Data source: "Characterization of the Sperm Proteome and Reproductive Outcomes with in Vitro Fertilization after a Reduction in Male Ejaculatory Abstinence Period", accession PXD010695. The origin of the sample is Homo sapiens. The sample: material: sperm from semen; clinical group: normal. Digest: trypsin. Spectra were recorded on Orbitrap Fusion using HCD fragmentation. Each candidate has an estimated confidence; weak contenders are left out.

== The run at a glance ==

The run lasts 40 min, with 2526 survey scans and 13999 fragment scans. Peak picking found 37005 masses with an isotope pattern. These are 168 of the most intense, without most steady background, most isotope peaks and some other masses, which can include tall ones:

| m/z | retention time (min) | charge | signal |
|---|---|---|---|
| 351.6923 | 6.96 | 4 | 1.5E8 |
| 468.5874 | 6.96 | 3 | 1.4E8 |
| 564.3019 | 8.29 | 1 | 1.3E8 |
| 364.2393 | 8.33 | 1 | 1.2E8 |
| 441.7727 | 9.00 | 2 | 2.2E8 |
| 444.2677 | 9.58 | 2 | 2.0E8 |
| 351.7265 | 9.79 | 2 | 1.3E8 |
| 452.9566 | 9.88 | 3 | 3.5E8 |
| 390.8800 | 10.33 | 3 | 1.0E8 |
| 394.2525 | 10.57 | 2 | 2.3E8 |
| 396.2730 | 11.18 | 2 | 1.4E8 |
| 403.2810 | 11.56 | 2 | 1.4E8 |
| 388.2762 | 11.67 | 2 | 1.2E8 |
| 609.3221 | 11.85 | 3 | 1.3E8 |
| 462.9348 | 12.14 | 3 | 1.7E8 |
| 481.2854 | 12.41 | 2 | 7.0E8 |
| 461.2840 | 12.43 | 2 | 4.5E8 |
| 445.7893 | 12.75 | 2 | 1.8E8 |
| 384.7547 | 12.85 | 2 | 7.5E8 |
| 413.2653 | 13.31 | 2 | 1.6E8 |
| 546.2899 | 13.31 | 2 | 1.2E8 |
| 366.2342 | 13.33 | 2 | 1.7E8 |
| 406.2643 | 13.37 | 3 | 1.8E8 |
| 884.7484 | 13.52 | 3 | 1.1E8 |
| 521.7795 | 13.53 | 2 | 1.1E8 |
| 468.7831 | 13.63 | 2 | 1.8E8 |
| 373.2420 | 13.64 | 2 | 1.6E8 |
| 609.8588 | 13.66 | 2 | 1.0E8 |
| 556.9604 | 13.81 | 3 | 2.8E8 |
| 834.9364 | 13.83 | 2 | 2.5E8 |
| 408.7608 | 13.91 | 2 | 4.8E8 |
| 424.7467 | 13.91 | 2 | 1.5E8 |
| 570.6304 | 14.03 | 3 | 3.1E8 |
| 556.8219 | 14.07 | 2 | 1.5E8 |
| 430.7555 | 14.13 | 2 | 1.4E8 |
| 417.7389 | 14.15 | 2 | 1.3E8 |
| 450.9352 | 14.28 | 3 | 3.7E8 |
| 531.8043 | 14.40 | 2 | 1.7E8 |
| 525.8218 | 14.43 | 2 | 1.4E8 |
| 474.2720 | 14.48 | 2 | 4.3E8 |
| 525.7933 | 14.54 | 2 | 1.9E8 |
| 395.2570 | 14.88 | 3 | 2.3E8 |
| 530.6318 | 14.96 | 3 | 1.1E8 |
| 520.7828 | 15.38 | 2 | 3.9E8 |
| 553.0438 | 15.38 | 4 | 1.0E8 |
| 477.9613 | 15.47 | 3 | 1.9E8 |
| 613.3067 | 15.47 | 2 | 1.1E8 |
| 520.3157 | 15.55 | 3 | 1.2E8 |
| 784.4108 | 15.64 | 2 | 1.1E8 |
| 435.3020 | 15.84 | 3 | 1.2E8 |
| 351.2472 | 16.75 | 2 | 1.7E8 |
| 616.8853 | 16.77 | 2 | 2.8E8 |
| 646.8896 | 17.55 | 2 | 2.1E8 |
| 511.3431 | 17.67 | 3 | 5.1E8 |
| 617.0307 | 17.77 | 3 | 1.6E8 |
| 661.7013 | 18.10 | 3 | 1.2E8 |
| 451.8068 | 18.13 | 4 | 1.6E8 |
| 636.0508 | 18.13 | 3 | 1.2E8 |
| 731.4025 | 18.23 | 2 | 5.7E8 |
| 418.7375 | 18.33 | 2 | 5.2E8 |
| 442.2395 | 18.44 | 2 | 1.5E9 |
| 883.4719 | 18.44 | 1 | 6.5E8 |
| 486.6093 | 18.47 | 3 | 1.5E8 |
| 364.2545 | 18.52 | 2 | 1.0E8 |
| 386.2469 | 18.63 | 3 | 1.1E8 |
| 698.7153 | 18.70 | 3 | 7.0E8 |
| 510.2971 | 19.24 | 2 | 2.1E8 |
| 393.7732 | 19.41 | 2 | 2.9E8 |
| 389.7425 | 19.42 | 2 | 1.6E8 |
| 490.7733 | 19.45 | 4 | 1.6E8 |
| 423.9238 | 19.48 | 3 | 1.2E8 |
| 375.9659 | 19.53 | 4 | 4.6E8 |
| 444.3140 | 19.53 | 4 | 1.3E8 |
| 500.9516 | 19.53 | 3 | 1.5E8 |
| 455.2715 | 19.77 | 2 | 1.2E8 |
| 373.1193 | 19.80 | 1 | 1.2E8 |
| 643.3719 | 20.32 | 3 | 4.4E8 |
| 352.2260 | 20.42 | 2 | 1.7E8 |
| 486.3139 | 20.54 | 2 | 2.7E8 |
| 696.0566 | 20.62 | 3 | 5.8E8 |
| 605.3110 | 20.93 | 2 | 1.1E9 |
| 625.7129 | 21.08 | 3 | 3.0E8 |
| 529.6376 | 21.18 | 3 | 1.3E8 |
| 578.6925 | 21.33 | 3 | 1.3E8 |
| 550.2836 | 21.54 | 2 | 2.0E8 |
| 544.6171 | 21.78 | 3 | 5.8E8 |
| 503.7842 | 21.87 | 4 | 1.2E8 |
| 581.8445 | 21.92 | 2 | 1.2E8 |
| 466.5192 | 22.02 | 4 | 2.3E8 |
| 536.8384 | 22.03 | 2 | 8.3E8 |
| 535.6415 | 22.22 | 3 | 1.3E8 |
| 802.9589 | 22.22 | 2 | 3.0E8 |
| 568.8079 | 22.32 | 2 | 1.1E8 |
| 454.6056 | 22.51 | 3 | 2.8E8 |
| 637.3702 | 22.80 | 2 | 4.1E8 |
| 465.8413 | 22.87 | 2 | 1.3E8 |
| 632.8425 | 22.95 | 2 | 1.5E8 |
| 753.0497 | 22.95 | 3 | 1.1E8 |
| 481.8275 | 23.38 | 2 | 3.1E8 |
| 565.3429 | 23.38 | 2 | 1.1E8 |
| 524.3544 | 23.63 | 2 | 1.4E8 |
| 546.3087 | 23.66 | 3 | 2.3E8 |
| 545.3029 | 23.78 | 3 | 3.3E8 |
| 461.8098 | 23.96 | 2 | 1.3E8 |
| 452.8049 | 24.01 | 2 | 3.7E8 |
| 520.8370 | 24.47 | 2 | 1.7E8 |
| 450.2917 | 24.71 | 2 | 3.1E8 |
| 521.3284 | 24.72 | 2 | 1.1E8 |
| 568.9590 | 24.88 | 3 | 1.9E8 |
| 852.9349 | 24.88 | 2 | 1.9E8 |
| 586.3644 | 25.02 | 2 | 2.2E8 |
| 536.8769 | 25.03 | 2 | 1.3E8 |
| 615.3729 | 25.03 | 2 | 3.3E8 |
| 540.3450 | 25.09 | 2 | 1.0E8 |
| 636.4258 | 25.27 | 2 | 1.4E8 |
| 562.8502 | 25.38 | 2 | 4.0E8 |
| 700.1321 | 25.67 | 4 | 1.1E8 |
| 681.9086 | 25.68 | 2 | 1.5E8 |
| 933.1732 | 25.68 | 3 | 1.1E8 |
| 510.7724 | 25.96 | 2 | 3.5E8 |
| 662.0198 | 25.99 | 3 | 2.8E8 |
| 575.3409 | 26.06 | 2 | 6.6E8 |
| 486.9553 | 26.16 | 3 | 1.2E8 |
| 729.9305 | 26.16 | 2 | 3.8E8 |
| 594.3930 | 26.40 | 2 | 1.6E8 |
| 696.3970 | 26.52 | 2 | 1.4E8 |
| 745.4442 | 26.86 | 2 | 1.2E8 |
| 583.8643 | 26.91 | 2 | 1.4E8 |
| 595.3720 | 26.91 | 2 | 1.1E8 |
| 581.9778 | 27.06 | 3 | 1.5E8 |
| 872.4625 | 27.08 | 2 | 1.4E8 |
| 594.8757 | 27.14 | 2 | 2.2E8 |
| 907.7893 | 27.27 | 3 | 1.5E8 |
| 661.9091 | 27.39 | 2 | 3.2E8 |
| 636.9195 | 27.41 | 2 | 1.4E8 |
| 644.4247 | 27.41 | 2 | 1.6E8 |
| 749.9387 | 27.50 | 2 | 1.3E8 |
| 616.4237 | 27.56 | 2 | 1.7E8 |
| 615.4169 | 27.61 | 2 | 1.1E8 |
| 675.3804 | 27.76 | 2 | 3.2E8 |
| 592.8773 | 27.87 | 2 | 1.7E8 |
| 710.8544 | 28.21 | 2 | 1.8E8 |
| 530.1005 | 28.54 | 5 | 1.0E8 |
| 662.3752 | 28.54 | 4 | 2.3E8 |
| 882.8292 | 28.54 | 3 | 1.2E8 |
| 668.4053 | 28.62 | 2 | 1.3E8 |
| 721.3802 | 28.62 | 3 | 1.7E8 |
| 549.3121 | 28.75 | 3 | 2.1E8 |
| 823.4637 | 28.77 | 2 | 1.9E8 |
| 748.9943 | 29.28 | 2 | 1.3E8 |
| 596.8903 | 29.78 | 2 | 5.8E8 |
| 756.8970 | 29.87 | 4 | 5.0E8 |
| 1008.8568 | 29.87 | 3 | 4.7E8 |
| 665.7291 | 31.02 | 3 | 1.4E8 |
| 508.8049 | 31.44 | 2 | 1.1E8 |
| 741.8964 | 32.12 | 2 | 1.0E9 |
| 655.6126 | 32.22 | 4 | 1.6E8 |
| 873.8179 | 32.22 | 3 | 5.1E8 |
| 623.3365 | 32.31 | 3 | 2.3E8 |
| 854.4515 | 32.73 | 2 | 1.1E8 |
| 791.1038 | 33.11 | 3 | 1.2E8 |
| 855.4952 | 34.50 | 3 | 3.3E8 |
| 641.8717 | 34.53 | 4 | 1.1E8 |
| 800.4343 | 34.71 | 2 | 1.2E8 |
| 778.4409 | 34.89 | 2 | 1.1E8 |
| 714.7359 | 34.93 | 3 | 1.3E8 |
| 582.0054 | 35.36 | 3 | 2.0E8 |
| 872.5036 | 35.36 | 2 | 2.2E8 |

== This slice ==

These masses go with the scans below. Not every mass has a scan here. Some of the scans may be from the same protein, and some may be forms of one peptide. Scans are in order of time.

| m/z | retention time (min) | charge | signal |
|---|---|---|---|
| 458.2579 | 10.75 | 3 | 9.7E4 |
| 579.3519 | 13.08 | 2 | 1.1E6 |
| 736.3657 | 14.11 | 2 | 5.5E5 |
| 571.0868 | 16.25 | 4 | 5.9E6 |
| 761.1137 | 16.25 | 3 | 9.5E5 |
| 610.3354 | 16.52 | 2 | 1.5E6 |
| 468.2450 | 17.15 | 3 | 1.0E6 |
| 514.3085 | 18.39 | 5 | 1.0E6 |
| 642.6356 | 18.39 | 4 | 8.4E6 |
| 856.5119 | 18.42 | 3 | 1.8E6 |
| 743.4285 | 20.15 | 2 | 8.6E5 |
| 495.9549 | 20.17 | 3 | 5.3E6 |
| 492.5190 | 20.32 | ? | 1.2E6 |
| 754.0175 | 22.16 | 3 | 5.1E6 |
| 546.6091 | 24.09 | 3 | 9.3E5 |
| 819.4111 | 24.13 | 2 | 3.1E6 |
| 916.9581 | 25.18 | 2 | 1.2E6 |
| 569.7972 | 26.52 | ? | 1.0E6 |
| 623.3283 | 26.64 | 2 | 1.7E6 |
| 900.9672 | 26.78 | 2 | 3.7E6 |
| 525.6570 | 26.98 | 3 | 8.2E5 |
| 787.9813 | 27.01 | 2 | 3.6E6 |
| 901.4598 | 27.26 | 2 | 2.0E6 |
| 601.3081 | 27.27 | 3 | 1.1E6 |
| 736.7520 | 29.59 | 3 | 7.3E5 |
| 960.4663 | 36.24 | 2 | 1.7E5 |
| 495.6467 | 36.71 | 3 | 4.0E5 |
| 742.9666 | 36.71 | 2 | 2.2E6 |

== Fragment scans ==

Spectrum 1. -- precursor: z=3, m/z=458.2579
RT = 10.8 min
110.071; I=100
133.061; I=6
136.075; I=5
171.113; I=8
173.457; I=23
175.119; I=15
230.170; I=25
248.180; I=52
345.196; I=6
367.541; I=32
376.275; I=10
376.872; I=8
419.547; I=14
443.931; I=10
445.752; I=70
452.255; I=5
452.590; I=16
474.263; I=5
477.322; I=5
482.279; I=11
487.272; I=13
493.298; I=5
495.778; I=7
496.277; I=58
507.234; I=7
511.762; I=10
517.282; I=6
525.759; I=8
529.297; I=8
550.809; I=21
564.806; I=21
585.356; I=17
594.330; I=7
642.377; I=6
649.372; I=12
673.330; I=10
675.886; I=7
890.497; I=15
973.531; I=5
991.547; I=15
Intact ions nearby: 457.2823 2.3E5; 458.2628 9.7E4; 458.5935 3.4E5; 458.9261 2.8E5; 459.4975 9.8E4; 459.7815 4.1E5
Ion assignments: no ion series assigned
Matches: unknown

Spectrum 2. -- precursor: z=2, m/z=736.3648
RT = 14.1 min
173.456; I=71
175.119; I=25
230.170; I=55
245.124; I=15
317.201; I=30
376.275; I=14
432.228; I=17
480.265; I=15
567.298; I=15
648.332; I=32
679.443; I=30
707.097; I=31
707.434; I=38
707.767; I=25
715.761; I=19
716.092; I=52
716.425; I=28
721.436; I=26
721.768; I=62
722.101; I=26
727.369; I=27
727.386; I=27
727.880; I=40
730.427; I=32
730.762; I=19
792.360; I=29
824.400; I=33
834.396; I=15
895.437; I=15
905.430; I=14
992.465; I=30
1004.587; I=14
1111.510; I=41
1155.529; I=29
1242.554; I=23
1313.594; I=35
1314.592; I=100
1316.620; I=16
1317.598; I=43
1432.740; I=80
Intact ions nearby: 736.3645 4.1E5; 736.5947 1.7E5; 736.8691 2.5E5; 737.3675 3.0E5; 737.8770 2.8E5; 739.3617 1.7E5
Ion assignments:
- 175.12: y(1) +R
- 648.33: y(6)
- 834.40: y(8) +GE
- 905.43: y(9) +A
- 992.47: y(10) +S
- 1155.53: y(11) +Y
- 317.20: b(1) +[+229.1629]-S
- 480.27: b(2) +Y
- 567.30: b(3) +S
- 824.40: b(6) +AGE
- 895.44: b(7) +A
- 1111.51: b(9) +SE
- 245.12: y(2)-NH3
- 230.17: tag ion
Matches:
#1 [+229.1629]-SYSAGEASEVSR: 99%

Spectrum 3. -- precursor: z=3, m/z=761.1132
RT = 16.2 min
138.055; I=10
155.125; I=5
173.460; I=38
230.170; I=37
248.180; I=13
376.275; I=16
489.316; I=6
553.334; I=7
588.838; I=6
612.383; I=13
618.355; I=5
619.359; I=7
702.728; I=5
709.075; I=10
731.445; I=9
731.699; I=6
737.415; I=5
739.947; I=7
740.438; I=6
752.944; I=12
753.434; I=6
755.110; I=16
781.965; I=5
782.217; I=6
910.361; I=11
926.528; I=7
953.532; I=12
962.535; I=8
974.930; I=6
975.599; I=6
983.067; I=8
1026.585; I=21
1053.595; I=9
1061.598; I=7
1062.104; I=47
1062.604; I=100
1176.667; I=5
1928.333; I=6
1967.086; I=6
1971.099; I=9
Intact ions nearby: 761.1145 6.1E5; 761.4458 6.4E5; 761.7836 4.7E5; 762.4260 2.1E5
Ion assignments:
- 376.28: y(1) +K[+229.1629]
- 619.36: y(3) +NE
- 553.33: y(5) 2+ +EK[+229.1629]
- 926.53: y(9) 2+
- 983.07: y(10) 2+ +I
- 1176.67: b(6)
- 588.84: b(6) 2+
- 953.53: b(10) 2+
- 755.11: p-H2O 3+
- 230.17: tag ion
Matches:
#1 [+229.1629]-SIMK[+229.1629]EEEK[+229.1629]NEK[+229.1629]: 99%

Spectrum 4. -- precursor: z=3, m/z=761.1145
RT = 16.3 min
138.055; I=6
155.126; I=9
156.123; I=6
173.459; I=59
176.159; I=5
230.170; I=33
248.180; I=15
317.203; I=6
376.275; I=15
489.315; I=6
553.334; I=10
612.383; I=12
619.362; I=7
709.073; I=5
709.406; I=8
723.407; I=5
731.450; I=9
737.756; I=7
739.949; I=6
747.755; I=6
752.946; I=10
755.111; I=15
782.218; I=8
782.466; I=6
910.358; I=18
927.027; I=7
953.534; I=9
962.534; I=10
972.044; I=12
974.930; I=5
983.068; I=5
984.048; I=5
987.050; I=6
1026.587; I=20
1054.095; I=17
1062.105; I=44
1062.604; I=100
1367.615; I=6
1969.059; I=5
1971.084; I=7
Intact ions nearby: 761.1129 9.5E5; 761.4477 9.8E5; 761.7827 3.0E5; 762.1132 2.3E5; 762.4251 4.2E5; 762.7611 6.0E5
The same precursor as scan 3 and at about the same time. Recurring here: scan 3's b(10) 2+, y(1), y(3), y(5) 2+ and y(10) 2+.
Ion assignments:
- 376.28: y(1) +K[+229.1629]
- 619.36: y(3) +NE
- 553.33: y(5) 2+ +EK[+229.1629]
- 983.07: y(10) 2+
- 317.20: b(1) +[+229.1629]-S
- 953.53: b(10) 2+
- 755.11: p-H2O 3+
- 230.17: tag ion
Matches:
#1 [+229.1629]-SIMK[+229.1629]EEEK[+229.1629]NEK[+229.1629]: 90%

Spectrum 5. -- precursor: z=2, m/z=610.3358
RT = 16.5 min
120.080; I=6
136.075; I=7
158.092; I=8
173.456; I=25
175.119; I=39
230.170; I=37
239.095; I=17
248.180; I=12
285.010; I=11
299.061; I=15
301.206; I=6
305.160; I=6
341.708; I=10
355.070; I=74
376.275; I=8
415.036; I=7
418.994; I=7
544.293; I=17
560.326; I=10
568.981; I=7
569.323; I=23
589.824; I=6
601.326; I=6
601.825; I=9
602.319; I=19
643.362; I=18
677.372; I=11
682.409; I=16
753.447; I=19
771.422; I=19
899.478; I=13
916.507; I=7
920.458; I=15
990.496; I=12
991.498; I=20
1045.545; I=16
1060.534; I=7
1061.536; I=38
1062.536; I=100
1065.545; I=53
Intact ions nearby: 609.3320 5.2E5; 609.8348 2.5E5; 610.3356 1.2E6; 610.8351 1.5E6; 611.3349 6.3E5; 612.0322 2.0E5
Ion assignments:
- 175.12: y(1) +R
- 569.32: b(4)
- 682.41: b(5) +I
- 753.45: b(6) +A
- 916.51: b(7) +Y
- 1045.55: b(8) +E
- 158.09: y(1)-NH3
- 899.48: b(7)-NH3
- 601.33: p-H2O 2+
- 601.83: p-NH3 2+
- 136.08: immonium Y
- 230.17: tag ion
Matches:
#1 [+229.1629]-GGPQIAYER: 99%

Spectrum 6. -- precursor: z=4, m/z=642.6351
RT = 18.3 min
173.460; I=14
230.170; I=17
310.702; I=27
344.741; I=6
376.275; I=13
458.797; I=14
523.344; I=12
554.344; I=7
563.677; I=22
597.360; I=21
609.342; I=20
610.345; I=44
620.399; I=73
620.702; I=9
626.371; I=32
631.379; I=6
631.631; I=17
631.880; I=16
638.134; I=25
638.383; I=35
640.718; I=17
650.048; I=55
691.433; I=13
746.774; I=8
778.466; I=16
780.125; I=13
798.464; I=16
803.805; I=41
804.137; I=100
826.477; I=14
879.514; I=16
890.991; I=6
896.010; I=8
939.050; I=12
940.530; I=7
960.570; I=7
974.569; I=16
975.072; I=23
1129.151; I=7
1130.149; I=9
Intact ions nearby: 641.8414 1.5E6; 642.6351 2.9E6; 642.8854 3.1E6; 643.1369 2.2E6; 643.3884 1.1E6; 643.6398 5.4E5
Ion assignments:
- 376.28: y(1) +K[+229.1629]
- 523.34: y(2) +F
- 620.40: y(3) +P
- 310.70: y(3) 2+
- 691.43: y(4) +A
- 778.47: y(5) +S
- 879.51: y(6) +T
- 826.48: y(11) 2+
- 890.99: y(12) 2+ +E
- 940.53: y(13) 2+ +V
- 344.74: b(2) 2+ +[+229.1629]-TK[+229.1629]
- 458.80: b(4) 2+ +VE
- 563.68: b(9) 3+
- 597.36: b(10) 3+ +T
- 939.05: b(11) 2+ +S
- 626.37: b(11) 3+
- 974.57: b(12) 2+ +A
- 650.05: b(12) 3+
- 638.13: p-H2O 4+
- 638.38: p-NH3 4+
- 230.17: tag ion
- 975.07: b(12) 2+ isotope
Matches:
#1 [+229.1629]-TK[+229.1629]VEATK[+229.1629]NETSAPFK[+229.1629]: 99%

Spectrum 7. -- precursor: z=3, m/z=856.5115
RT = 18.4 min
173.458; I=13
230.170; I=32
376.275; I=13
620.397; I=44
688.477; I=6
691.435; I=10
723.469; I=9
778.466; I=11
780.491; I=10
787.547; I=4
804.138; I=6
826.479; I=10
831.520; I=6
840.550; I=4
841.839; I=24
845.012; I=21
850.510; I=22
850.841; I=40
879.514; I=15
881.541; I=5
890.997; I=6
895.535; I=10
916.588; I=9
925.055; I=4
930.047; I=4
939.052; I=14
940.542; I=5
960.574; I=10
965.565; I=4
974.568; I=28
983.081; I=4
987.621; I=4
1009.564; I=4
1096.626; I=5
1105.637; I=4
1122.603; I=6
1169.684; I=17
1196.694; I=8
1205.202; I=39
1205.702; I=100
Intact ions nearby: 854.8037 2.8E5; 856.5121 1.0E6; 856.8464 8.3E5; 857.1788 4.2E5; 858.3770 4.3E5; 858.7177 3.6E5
Same neutral mass as scan 6, in a different charge state and at about the same time. The peaks in common include that scan's b(12) 2+, y(1), y(3), y(4), y(5), y(6), y(11) 2+ and y(12) 2+.
Ion assignments:
- 376.28: y(1) +K[+229.1629]
- 620.40: y(3) +PF
- 691.44: y(4) +A
- 778.47: y(5) +S
- 879.51: y(6) +T
- 1122.60: y(8) +NE
- 826.48: y(11) 2+ +ATK[+229.1629]
- 891.00: y(12) 2+ +E
- 688.48: b(2) +[+229.1629]-TK[+229.1629]
- 787.55: b(3) +V
- 916.59: b(4) +E
- 987.62: b(5) +A
- 723.47: b(7) 2+ +TK[+229.1629]
- 780.49: b(8) 2+ +N
- 845.01: b(9) 2+ +E
- 895.54: b(10) 2+ +T
- 939.05: b(11) 2+ +S
- 974.57: b(12) 2+ +A
- 1096.63: b(14) 2+ +PF
- 930.05: b(11)-H2O 2+
- 965.57: b(12)-H2O 2+
- 850.51: p-H2O 3+
- 850.84: p-NH3 3+
- 230.17: tag ion
Matches:
#1 [+229.1629]-TK[+229.1629]VEATK[+229.1629]NETSAPFK[+229.1629]: 99%

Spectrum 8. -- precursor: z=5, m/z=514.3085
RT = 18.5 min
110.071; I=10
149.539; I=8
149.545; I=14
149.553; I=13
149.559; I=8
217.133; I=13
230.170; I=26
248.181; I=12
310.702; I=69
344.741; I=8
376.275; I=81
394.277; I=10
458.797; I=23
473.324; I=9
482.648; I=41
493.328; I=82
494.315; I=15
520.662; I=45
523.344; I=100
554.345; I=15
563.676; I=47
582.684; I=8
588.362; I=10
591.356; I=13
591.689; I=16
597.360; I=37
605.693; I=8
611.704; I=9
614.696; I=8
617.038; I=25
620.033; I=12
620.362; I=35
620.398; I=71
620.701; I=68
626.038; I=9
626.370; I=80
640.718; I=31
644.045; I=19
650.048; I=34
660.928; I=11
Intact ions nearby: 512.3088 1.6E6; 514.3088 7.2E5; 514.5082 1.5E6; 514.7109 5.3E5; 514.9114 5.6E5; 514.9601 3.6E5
Same neutral mass as scan 6, at another charge and at about the same time. The peaks in common include scan 6's b(9) 3+, b(10) 3+, b(11) 3+, b(12) 3+, y(1), y(2), y(3) and y(3) 2+.
Ion assignments:
- 376.28: y(1) +K[+229.1629]
- 523.34: y(2) +F
- 620.40: y(3) +P
- 310.70: y(3) 2+
- 344.74: b(2) 2+ +[+229.1629]-TK[+229.1629]
- 394.28: b(3) 2+ +V
- 458.80: b(4) 2+ +E
- 494.32: b(5) 2+ +A
- 482.65: b(7) 3+ +TK[+229.1629]
- 520.66: b(8) 3+ +N
- 563.68: b(9) 3+ +E
- 597.36: b(10) 3+ +T
- 626.37: b(11) 3+ +S
- 650.05: b(12) 3+ +A
- 230.17: tag ion
Matches:
#1 [+229.1629]-TK[+229.1629]VEATK[+229.1629]NETSAPFK[+229.1629]: 99%

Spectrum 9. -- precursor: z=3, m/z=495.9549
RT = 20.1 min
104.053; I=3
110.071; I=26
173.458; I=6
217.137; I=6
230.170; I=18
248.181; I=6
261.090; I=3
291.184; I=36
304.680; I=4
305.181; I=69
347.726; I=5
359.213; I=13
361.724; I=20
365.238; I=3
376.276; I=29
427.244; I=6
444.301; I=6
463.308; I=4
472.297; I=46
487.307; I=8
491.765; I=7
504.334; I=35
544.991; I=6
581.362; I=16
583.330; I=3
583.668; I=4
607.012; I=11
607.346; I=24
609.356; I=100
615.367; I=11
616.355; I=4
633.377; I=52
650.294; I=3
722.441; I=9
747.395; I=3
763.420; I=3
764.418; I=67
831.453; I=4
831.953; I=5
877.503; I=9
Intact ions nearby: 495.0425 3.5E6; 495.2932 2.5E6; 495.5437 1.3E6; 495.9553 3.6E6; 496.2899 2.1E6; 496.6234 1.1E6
Ion assignments:
- 376.28: y(1) +K[+229.1629]
- 504.33: y(2) +Q
- 633.38: y(3) +E
- 764.42: y(4) +M
- 877.50: y(5) +I
- 359.21: b(1) +[+229.1629]-E
- 472.30: b(2) +L
- 609.36: b(3) +H
- 305.18: b(3) 2+
- 722.44: b(4) +I
- 361.72: b(4) 2+
- 427.24: b(5) 2+ +M
- 491.77: b(6) 2+ +E
- 487.31: y(2)-NH3
- 615.37: y(3)-H2O
- 616.36: y(3)-NH3
- 747.40: y(4)-NH3
- 444.30: a(2)
- 581.36: a(3)
- 261.09: int. ME
- 104.05: immonium M
- 110.07: immonium H
- 230.17: tag ion
Matches:
#1 [+229.1629]-ELHIMEQK[+229.1629]: 99%

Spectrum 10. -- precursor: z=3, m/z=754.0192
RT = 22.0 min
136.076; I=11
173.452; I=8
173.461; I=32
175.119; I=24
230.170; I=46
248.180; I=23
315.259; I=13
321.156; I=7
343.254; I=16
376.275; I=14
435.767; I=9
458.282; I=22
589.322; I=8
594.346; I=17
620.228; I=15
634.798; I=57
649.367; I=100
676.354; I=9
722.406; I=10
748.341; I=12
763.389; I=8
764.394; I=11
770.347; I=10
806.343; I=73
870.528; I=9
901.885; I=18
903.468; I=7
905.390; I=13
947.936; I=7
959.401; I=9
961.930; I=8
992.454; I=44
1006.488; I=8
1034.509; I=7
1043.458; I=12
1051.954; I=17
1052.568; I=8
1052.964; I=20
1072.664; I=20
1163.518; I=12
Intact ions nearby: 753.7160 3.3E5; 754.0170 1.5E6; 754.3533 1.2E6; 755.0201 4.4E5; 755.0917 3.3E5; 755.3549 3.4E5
Ion assignments:
- 175.12: y(1) +R
- 649.37: y(5)
- 764.39: y(6) +D
- 634.80: y(10) 2+
- 901.89: y(15) 2+
- 959.40: y(16) 2+ +D
- 343.25: b(1) +[+229.1629]-I
- 458.28: b(2) +D
- 589.32: b(3) +M
- 676.35: b(4) +S
- 763.39: b(5) +S
- 992.45: b(7) +NN[+0.9840]
- 806.34: b(12) 2+
- 905.39: b(14) 2+ +PT
- 961.93: b(15) 2+ +L
- 1043.46: b(16) 2+ +Y
- 321.16: y(2)-NH3
- 903.47: y(7)-NH3
- 1034.51: y(8)-NH3
- 315.26: a(1)
- 748.34: p-NH3 3+
- 136.08: immonium Y
- 230.17: tag ion
Matches:
#1 [+229.1629]-IDMSSNN[+0.9840]GC[+57.0215]MRDPTLYR: 99%

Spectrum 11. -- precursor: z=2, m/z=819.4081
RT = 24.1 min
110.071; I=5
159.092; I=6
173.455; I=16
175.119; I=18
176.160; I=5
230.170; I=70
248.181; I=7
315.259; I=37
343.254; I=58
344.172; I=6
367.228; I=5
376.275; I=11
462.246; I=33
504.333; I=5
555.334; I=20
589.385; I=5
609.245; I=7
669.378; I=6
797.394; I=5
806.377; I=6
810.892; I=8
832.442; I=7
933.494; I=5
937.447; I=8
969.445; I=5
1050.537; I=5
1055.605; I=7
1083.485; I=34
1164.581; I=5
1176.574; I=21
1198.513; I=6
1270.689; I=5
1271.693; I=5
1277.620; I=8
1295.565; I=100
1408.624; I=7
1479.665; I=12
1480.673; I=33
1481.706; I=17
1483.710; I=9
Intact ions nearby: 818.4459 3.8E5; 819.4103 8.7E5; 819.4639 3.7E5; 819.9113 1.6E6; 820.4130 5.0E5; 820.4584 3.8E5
Ion assignments:
- 175.12: y(1) +R
- 462.25: y(3) +TW
- 806.38: y(6) +TQD
- 969.45: y(7) +Y
- 1083.49: y(8) +N
- 1198.51: y(9) +D
- 1295.57: y(10) +P
- 343.25: b(1) +[+229.1629]-L
- 555.33: b(3) +PD
- 669.38: b(4) +N
- 832.44: b(5) +Y
- 933.49: b(6) +T
- 1176.57: b(8) +QD
- 1277.62: b(9) +T
- 344.17: y(2)-NH3
- 315.26: a(1)
- 810.89: p-NH3 2+
- 159.09: immonium W
- 230.17: tag ion
Matches:
#1 [+229.1629]-LPDNYTQDTWR: 99%

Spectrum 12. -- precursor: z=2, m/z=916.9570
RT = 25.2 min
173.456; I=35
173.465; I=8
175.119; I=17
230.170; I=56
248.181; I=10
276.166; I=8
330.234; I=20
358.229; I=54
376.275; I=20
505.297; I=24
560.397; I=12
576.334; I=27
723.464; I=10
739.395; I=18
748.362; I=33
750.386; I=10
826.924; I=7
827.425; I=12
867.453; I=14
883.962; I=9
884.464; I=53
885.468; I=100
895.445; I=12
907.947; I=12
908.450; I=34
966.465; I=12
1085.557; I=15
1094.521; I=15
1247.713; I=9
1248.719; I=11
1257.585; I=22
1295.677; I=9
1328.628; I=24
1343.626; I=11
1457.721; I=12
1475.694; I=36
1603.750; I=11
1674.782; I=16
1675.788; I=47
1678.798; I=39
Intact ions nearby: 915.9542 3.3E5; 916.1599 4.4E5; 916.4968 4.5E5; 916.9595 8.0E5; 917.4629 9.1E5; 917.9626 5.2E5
Ion assignments:
- 175.12: y(1) +R
- 276.17: y(2) +T
- 966.47: y(8)
- 1094.52: y(9) +Q
- 1257.59: y(10) +Y
- 1328.63: y(11) +A
- 1475.69: y(12) +F
- 358.23: b(1) +[+229.1629]-Q
- 505.30: b(2) +F
- 576.33: b(3) +A
- 739.40: b(4) +Y
- 867.45: b(5) +Q
- 1343.63: b(9)
- 748.36: y(6)-NH3
- 330.23: a(1)
- 907.95: p-H2O 2+
- 908.45: p-NH3 2+
- 230.17: tag ion
Matches:
#1 [+229.1629]-QFAYQNSW[+31.9898]GLTTR: 85%

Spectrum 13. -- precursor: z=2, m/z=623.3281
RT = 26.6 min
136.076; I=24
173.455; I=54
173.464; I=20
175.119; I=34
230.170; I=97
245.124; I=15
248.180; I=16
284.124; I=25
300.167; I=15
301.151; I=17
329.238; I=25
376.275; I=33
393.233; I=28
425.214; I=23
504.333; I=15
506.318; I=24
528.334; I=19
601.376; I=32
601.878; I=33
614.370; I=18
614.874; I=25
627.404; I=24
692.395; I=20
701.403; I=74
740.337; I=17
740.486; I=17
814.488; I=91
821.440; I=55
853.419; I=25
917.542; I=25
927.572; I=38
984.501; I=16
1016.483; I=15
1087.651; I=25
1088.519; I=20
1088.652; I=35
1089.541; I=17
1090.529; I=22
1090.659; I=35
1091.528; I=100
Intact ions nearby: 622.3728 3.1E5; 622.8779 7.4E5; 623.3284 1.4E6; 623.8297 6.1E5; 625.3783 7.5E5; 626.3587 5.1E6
Ion assignments:
- 175.12: y(1) +R
- 425.21: y(3) +YS
- 740.34: y(5) +WE
- 853.42: y(6) +I
- 393.23: b(1) +[+229.1629]-Y
- 506.32: b(2) +I
- 692.40: b(3) +W
- 821.44: b(4) +E
- 984.50: b(5) +Y
- 245.12: y(2)-NH3
- 136.08: immonium Y
- 230.17: tag ion
Matches:
#1 [+229.1629]-YIWEYSR: 99%

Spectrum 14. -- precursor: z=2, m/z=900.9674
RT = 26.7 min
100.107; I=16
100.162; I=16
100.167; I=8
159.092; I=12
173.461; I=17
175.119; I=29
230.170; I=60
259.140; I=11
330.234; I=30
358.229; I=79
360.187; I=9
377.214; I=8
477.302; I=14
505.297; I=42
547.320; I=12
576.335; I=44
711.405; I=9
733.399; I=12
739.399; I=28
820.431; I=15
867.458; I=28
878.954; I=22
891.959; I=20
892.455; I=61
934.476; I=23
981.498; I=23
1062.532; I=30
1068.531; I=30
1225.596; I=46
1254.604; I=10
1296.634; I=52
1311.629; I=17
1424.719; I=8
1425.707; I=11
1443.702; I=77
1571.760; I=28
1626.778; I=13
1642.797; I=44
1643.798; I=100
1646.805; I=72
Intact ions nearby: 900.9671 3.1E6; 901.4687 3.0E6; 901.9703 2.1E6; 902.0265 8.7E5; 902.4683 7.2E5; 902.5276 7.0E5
Compared with scan 12, the neutral mass is about 31.98 Da lighter. Recurring here: that scan's b(1), b(2), b(3), b(4), b(5) and y(1). Moved by the same mass: scan 12's b(9) to 1311.63, y(8) to 934.48, y(9) to 1062.53, y(10) to 1225.60, y(11) to 1296.63.
Ion assignments:
- 175.12: y(1) +R
- 377.21: y(3) +TT
- 547.32: y(5) +GL
- 733.40: y(6) +W
- 820.43: y(7) +S
- 934.48: y(8) +N
- 1062.53: y(9) +Q
- 1225.60: y(10) +Y
- 1296.63: y(11) +A
- 1443.70: y(12) +F
- 358.23: b(1) +[+229.1629]-Q
- 505.30: b(2) +F
- 576.34: b(3) +A
- 739.40: b(4) +Y
- 867.46: b(5) +Q
- 981.50: b(6) +N
- 1068.53: b(7) +S
- 1254.60: b(8) +W
- 1311.63: b(9) +G
- 1424.72: b(10) +L
- 259.14: y(2)-NH3
- 360.19: y(3)-NH3
- 330.23: a(1)
- 477.30: a(2)
- 711.41: a(4)
- 891.96: p-H2O 2+
- 892.46: p-NH3 2+
- 159.09: immonium W
- 230.17: tag ion
Matches:
#1 [+229.1629]-QFAYQNSWGLTTR: 99%

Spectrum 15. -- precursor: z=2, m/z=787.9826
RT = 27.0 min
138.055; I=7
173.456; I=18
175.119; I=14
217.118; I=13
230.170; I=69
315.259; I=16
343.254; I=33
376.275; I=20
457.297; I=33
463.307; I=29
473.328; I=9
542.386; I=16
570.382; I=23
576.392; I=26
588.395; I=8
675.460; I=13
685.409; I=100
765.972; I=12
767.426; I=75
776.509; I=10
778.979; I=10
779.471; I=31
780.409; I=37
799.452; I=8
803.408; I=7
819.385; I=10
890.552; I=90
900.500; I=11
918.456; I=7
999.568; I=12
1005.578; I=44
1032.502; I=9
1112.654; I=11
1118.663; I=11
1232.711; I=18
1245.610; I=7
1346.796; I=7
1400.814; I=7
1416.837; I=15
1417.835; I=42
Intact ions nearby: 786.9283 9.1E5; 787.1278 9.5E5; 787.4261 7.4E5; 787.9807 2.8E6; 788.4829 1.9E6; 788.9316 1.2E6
Ion assignments:
- 376.28: y(1) +K[+229.1629]
- 463.31: y(2) +S
- 576.39: y(3) +L
- 675.46: y(4) +V
- 776.51: y(5) +T
- 890.55: y(6) +N
- 1005.58: y(7) +N[+0.9840]
- 1118.66: y(8) +L
- 1232.71: y(9) +N
- 343.25: b(1) +[+229.1629]-L
- 457.30: b(2) +N
- 570.38: b(3) +L
- 685.41: b(4) +N[+0.9840]
- 799.45: b(5) +N
- 900.50: b(6) +T
- 999.57: b(7) +V
- 1112.65: b(8) +L
- 315.26: a(1)
- 542.39: a(3)
- 778.98: p-H2O 2+
- 779.47: p-NH3 2+
- 230.17: tag ion
Matches:
#1 [+229.1629]-LNLN[+0.9840]NTVLSK[+229.1629]: 99%

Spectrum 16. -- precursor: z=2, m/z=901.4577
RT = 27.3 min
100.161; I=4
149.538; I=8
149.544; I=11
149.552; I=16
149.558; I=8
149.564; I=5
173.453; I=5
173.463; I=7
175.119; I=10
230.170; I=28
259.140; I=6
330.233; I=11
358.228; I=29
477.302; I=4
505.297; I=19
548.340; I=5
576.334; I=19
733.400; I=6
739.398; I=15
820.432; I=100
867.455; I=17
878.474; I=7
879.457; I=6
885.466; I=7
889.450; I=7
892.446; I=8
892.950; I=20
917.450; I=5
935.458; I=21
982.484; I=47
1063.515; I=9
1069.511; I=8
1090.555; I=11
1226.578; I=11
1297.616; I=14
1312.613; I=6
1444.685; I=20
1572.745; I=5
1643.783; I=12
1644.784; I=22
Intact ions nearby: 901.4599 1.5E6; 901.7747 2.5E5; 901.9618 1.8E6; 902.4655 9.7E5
Against scan 14, this peptide measures about 0.98 Da heavier. Recurring here: that scan's b(1), b(2), b(3), b(4), b(5), y(1), y(6) and y(7). Moved by the same mass: that scan's b(6) to 982.48, b(7) to 1069.51, b(9) to 1312.61, y(8) to 935.46, y(9) to 1063.52.
Ion assignments:
- 175.12: y(1) +R
- 733.40: y(6)
- 820.43: y(7) +S
- 935.46: y(8) +N[+0.9840]
- 1063.52: y(9) +Q
- 1226.58: y(10) +Y
- 1297.62: y(11) +A
- 1444.69: y(12) +F
- 358.23: b(1) +[+229.1629]-Q
- 505.30: b(2) +F
- 576.33: b(3) +A
- 739.40: b(4) +Y
- 867.46: b(5) +Q
- 982.48: b(6) +N[+0.9840]
- 1069.51: b(7) +S
- 1312.61: b(9) +WG
- 259.14: y(2)-NH3
- 917.45: y(8)-H2O
- 330.23: a(1)
- 477.30: a(2)
- 548.34: a(3)
- 892.45: p-H2O 2+
- 892.95: p-NH3 2+
- 230.17: tag ion
Matches:
#1 [+229.1629]-QFAYQN[+0.9840]SWGLTTR: 99%

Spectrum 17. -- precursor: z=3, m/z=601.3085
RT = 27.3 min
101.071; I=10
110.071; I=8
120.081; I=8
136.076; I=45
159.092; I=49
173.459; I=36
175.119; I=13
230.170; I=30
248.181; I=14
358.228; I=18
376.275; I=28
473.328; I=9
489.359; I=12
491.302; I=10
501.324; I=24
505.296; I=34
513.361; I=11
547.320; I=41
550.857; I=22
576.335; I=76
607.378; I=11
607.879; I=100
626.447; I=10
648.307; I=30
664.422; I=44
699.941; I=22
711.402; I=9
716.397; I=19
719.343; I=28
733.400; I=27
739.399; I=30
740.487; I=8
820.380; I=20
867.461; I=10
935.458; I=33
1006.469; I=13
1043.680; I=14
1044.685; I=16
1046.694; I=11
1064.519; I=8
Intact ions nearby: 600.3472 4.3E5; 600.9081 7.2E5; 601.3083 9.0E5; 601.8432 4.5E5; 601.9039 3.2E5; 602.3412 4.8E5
Same neutral mass as scan 16, in a different charge state and at about the same time. The peaks in common include scan 16's b(1), b(2), b(3), b(4), b(5), y(1), y(6) and y(8).
Ion assignments:
- 175.12: y(1) +R
- 547.32: y(5)
- 733.40: y(6) +W
- 935.46: y(8) +N[+0.9840]S
- 358.23: b(1) +[+229.1629]-Q
- 505.30: b(2) +F
- 576.34: b(3) +A
- 739.40: b(4) +Y
- 867.46: b(5) +Q
- 711.40: a(4)
- 101.07: immonium Q
- 120.08: immonium F
- 136.08: immonium Y
- 159.09: immonium W
- 230.17: tag ion
Matches:
#1 [+229.1629]-QFAYQN[+0.9840]SWGLTTR: 95%

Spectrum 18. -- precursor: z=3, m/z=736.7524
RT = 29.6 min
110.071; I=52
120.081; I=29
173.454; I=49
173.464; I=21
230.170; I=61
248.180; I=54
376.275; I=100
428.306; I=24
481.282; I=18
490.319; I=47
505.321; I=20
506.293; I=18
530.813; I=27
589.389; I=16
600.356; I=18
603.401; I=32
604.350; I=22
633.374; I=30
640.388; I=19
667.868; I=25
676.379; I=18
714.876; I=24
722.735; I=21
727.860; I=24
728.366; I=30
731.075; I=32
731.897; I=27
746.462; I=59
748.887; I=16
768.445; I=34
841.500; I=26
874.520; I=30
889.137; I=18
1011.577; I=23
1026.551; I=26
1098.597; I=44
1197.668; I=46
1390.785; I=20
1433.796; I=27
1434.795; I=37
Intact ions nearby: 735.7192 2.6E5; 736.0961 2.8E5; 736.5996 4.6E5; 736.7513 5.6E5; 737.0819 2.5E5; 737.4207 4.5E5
Ion assignments:
- 376.28: y(1) +K[+229.1629]
- 505.32: y(2) +E
- 633.37: y(3) +Q
- 746.46: y(4) +L
- 874.52: y(5) +Q
- 1011.58: y(6) +H
- 506.29: y(6) 2+
- 600.36: b(3) +[+229.1629]-IQE
- 841.50: b(5) +LQ
- 1098.60: b(7) +QE
- 1197.67: b(8) +V
- 667.87: b(9) 2+ +H
- 731.90: b(10) 2+ +Q
- 731.08: p-NH3 3+
- 110.07: immonium H
- 230.17: tag ion
Matches:
#1 [+229.1629]-IQELQQEVHQLQEK[+229.1629]: 99%

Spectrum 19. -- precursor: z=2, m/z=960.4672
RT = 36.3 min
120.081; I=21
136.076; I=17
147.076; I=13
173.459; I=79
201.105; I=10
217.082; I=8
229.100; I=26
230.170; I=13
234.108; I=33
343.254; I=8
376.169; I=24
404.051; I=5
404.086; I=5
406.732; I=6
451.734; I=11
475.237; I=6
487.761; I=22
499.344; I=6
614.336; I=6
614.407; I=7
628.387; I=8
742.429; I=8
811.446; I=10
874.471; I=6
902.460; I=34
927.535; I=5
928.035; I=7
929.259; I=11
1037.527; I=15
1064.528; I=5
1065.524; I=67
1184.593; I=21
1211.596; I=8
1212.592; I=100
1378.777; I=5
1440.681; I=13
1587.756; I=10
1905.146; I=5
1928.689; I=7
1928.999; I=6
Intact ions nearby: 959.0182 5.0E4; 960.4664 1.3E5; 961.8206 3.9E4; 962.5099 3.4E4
Ion assignments:
- 147.08: y(1) +Q
- 234.11: y(2) +S
- 343.25: b(1) +[+229.1629]-L
- 499.34: b(3) +GV
- 628.39: b(4) +E
- 742.43: b(5) +N
- 902.46: b(6) +C[+57.0215]
- 1065.52: b(7) +Y
- 1212.59: b(8) +F
- 1440.68: b(10) +PM
- 1587.76: b(11) +F
- 217.08: y(2)-NH3
- 874.47: a(6)
- 1037.53: a(7)
- 1184.59: a(8)
- 201.11: int. PM-CO
- 229.10: int. PM
- 376.17: int. FPM
- 475.24: int. PMFV
- 120.08: immonium F
- 136.08: immonium Y
- 230.17: tag ion
Matches:
#1 [+229.1629]-LGVENC[+57.0215]YFPMFVSQ: 99%

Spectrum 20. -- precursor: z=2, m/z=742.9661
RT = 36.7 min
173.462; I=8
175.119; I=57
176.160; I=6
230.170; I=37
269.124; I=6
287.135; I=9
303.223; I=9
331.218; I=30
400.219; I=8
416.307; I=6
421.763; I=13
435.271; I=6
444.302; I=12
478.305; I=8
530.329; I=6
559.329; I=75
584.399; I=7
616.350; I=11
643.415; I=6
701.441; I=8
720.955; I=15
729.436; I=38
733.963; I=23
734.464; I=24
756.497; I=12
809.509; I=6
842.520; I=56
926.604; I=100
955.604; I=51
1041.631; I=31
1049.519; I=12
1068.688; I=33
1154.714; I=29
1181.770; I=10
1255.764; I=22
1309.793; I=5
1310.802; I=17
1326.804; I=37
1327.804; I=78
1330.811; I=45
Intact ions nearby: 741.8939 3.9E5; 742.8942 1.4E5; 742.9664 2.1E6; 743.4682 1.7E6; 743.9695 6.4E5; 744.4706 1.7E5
Ion assignments:
- 175.12: y(1) +R
- 530.33: y(4) +LIE
- 643.42: y(5) +L
- 756.50: y(6) +L
- 926.60: y(8) +GI
- 1041.63: y(9) +D
- 1154.71: y(10) +I
- 331.22: b(1) +[+229.1629]-T
- 444.30: b(2) +I
- 559.33: b(3) +D
- 616.35: b(4) +G
- 729.44: b(5) +I
- 842.52: b(6) +L
- 955.60: b(7) +L
- 1068.69: b(8) +L
- 1181.77: b(9) +I
- 1310.80: b(10) +E
- 287.14: y(2)-NH3
- 400.22: y(3)-NH3
- 303.22: a(1)
- 416.31: a(2)
- 701.44: a(5)
- 733.96: p-H2O 2+
- 230.17: tag ion
- 734.46: p-H2O 2+ isotope
Matches:
#1 [+229.1629]-TIDGILLLIER: 99%

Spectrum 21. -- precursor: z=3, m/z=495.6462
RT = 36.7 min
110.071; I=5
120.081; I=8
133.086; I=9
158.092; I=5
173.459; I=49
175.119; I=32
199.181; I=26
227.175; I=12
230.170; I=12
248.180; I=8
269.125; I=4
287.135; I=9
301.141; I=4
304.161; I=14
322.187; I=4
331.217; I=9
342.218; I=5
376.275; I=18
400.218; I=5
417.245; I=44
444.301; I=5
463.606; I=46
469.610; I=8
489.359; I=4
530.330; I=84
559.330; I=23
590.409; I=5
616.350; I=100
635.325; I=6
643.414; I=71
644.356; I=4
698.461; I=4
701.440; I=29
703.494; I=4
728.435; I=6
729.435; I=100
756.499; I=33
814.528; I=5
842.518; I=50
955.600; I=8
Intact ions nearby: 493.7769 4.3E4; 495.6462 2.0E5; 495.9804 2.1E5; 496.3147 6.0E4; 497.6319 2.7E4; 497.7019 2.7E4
Same neutral mass as scan 20, in a different charge state and at about the same time. The peaks in common include scan 20's b(4), b(5), b(6), b(7), y(1), y(4), y(5) and y(6).
Ion assignments:
- 175.12: y(1) +R
- 304.16: y(2) +E
- 417.25: y(3) +I
- 530.33: y(4) +L
- 643.41: y(5) +L
- 756.50: y(6) +L
- 331.22: b(1) +[+229.1629]-T
- 444.30: b(2) +I
- 559.33: b(3) +D
- 616.35: b(4) +G
- 729.44: b(5) +I
- 842.52: b(6) +L
- 955.60: b(7) +L
- 158.09: y(1)-NH3
- 287.14: y(2)-NH3
- 400.22: y(3)-NH3
- 701.44: a(5)
- 814.53: a(6)
- 199.18: int. IL-CO
- 227.18: int. IL
- 230.17: tag ion
Matches:
#1 [+229.1629]-TIDGILLLIER: 99%

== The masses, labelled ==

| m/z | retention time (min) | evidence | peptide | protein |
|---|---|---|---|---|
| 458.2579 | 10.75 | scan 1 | no label | - |
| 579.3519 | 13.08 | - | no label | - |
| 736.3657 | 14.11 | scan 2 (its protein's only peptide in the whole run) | [+229.1629]-SYSAGEASEVSR | HECW1 (rests on one peptide) |
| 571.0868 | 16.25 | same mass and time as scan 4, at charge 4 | [+229.1629]-SIMK[+229.1629]EEEK[+229.1629]NEK[+229.1629] | CCDC40 |
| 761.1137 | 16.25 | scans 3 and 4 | [+229.1629]-SIMK[+229.1629]EEEK[+229.1629]NEK[+229.1629] | CCDC40 |
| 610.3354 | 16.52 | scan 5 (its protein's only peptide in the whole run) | [+229.1629]-GGPQIAYER | WWP1 (rests on one peptide) |
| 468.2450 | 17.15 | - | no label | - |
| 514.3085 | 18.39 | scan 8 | [+229.1629]-TK[+229.1629]VEATK[+229.1629]NETSAPFK[+229.1629] | EPRS1 |
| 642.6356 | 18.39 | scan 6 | [+229.1629]-TK[+229.1629]VEATK[+229.1629]NETSAPFK[+229.1629] | EPRS1 |
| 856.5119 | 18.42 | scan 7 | [+229.1629]-TK[+229.1629]VEATK[+229.1629]NETSAPFK[+229.1629] | EPRS1 |
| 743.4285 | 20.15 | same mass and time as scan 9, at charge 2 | [+229.1629]-ELHIMEQK[+229.1629] | CCDC40 |
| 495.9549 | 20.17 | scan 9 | [+229.1629]-ELHIMEQK[+229.1629] | CCDC40 |
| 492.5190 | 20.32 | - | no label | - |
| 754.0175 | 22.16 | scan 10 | [+229.1629]-IDMSSNN[+0.9840]GC[+57.0215]MRDPTLYR | EPRS1 |
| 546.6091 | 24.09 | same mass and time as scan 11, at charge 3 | [+229.1629]-LPDNYTQDTWR | CUL4A |
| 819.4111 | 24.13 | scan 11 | [+229.1629]-LPDNYTQDTWR | CUL4A |
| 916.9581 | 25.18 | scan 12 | [+229.1629]-QFAYQNSW[+31.9898]GLTTR | EPRS1 |
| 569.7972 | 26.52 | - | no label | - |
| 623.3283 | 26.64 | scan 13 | [+229.1629]-YIWEYSR | EPRS1 |
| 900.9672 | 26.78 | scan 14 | [+229.1629]-QFAYQNSWGLTTR | EPRS1 |
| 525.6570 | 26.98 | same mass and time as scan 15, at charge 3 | [+229.1629]-LNLN[+0.9840]NTVLSK[+229.1629] | EPRS1 |
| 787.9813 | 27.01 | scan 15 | [+229.1629]-LNLN[+0.9840]NTVLSK[+229.1629] | EPRS1 |
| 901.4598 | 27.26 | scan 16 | [+229.1629]-QFAYQN[+0.9840]SWGLTTR | EPRS1 |
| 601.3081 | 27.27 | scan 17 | [+229.1629]-QFAYQN[+0.9840]SWGLTTR | EPRS1 |
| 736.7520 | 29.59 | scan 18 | [+229.1629]-IQELQQEVHQLQEK[+229.1629] | CEP135 |
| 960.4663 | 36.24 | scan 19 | [+229.1629]-LGVENC[+57.0215]YFPMFVSQ | EPRS1 |
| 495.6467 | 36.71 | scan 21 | [+229.1629]-TIDGILLLIER | CUL4A (or a close relative) |
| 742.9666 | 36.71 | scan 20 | [+229.1629]-TIDGILLLIER | CUL4A (or a close relative) |

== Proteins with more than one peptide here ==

- Scans 3, 4 and 9: 2 peptides of Coiled-coil domain-containing protein 40 (CCDC40, Q4G0X9). These scans cover residues 540-550 and 804-811 of its 1142 residues.
- Scans 6, 7, 8, 10, 12, 13, 14, 15, 16, 17 and 19: 6 peptides of Bifunctional glutamate/proline--tRNA ligase (EPRS1, P07814). These scans cover residues 342-358, 419-435, 719-733, 1071-1084 and 1266-1278 of its 1512 residues.
- Scans 11, 20 and 21: 2 peptides of Cullin-4A (CUL4A, Q13619). These scans cover residues 54-64 and 192-202 of its 759 residues. 1 of the peptides could also come from a close relative.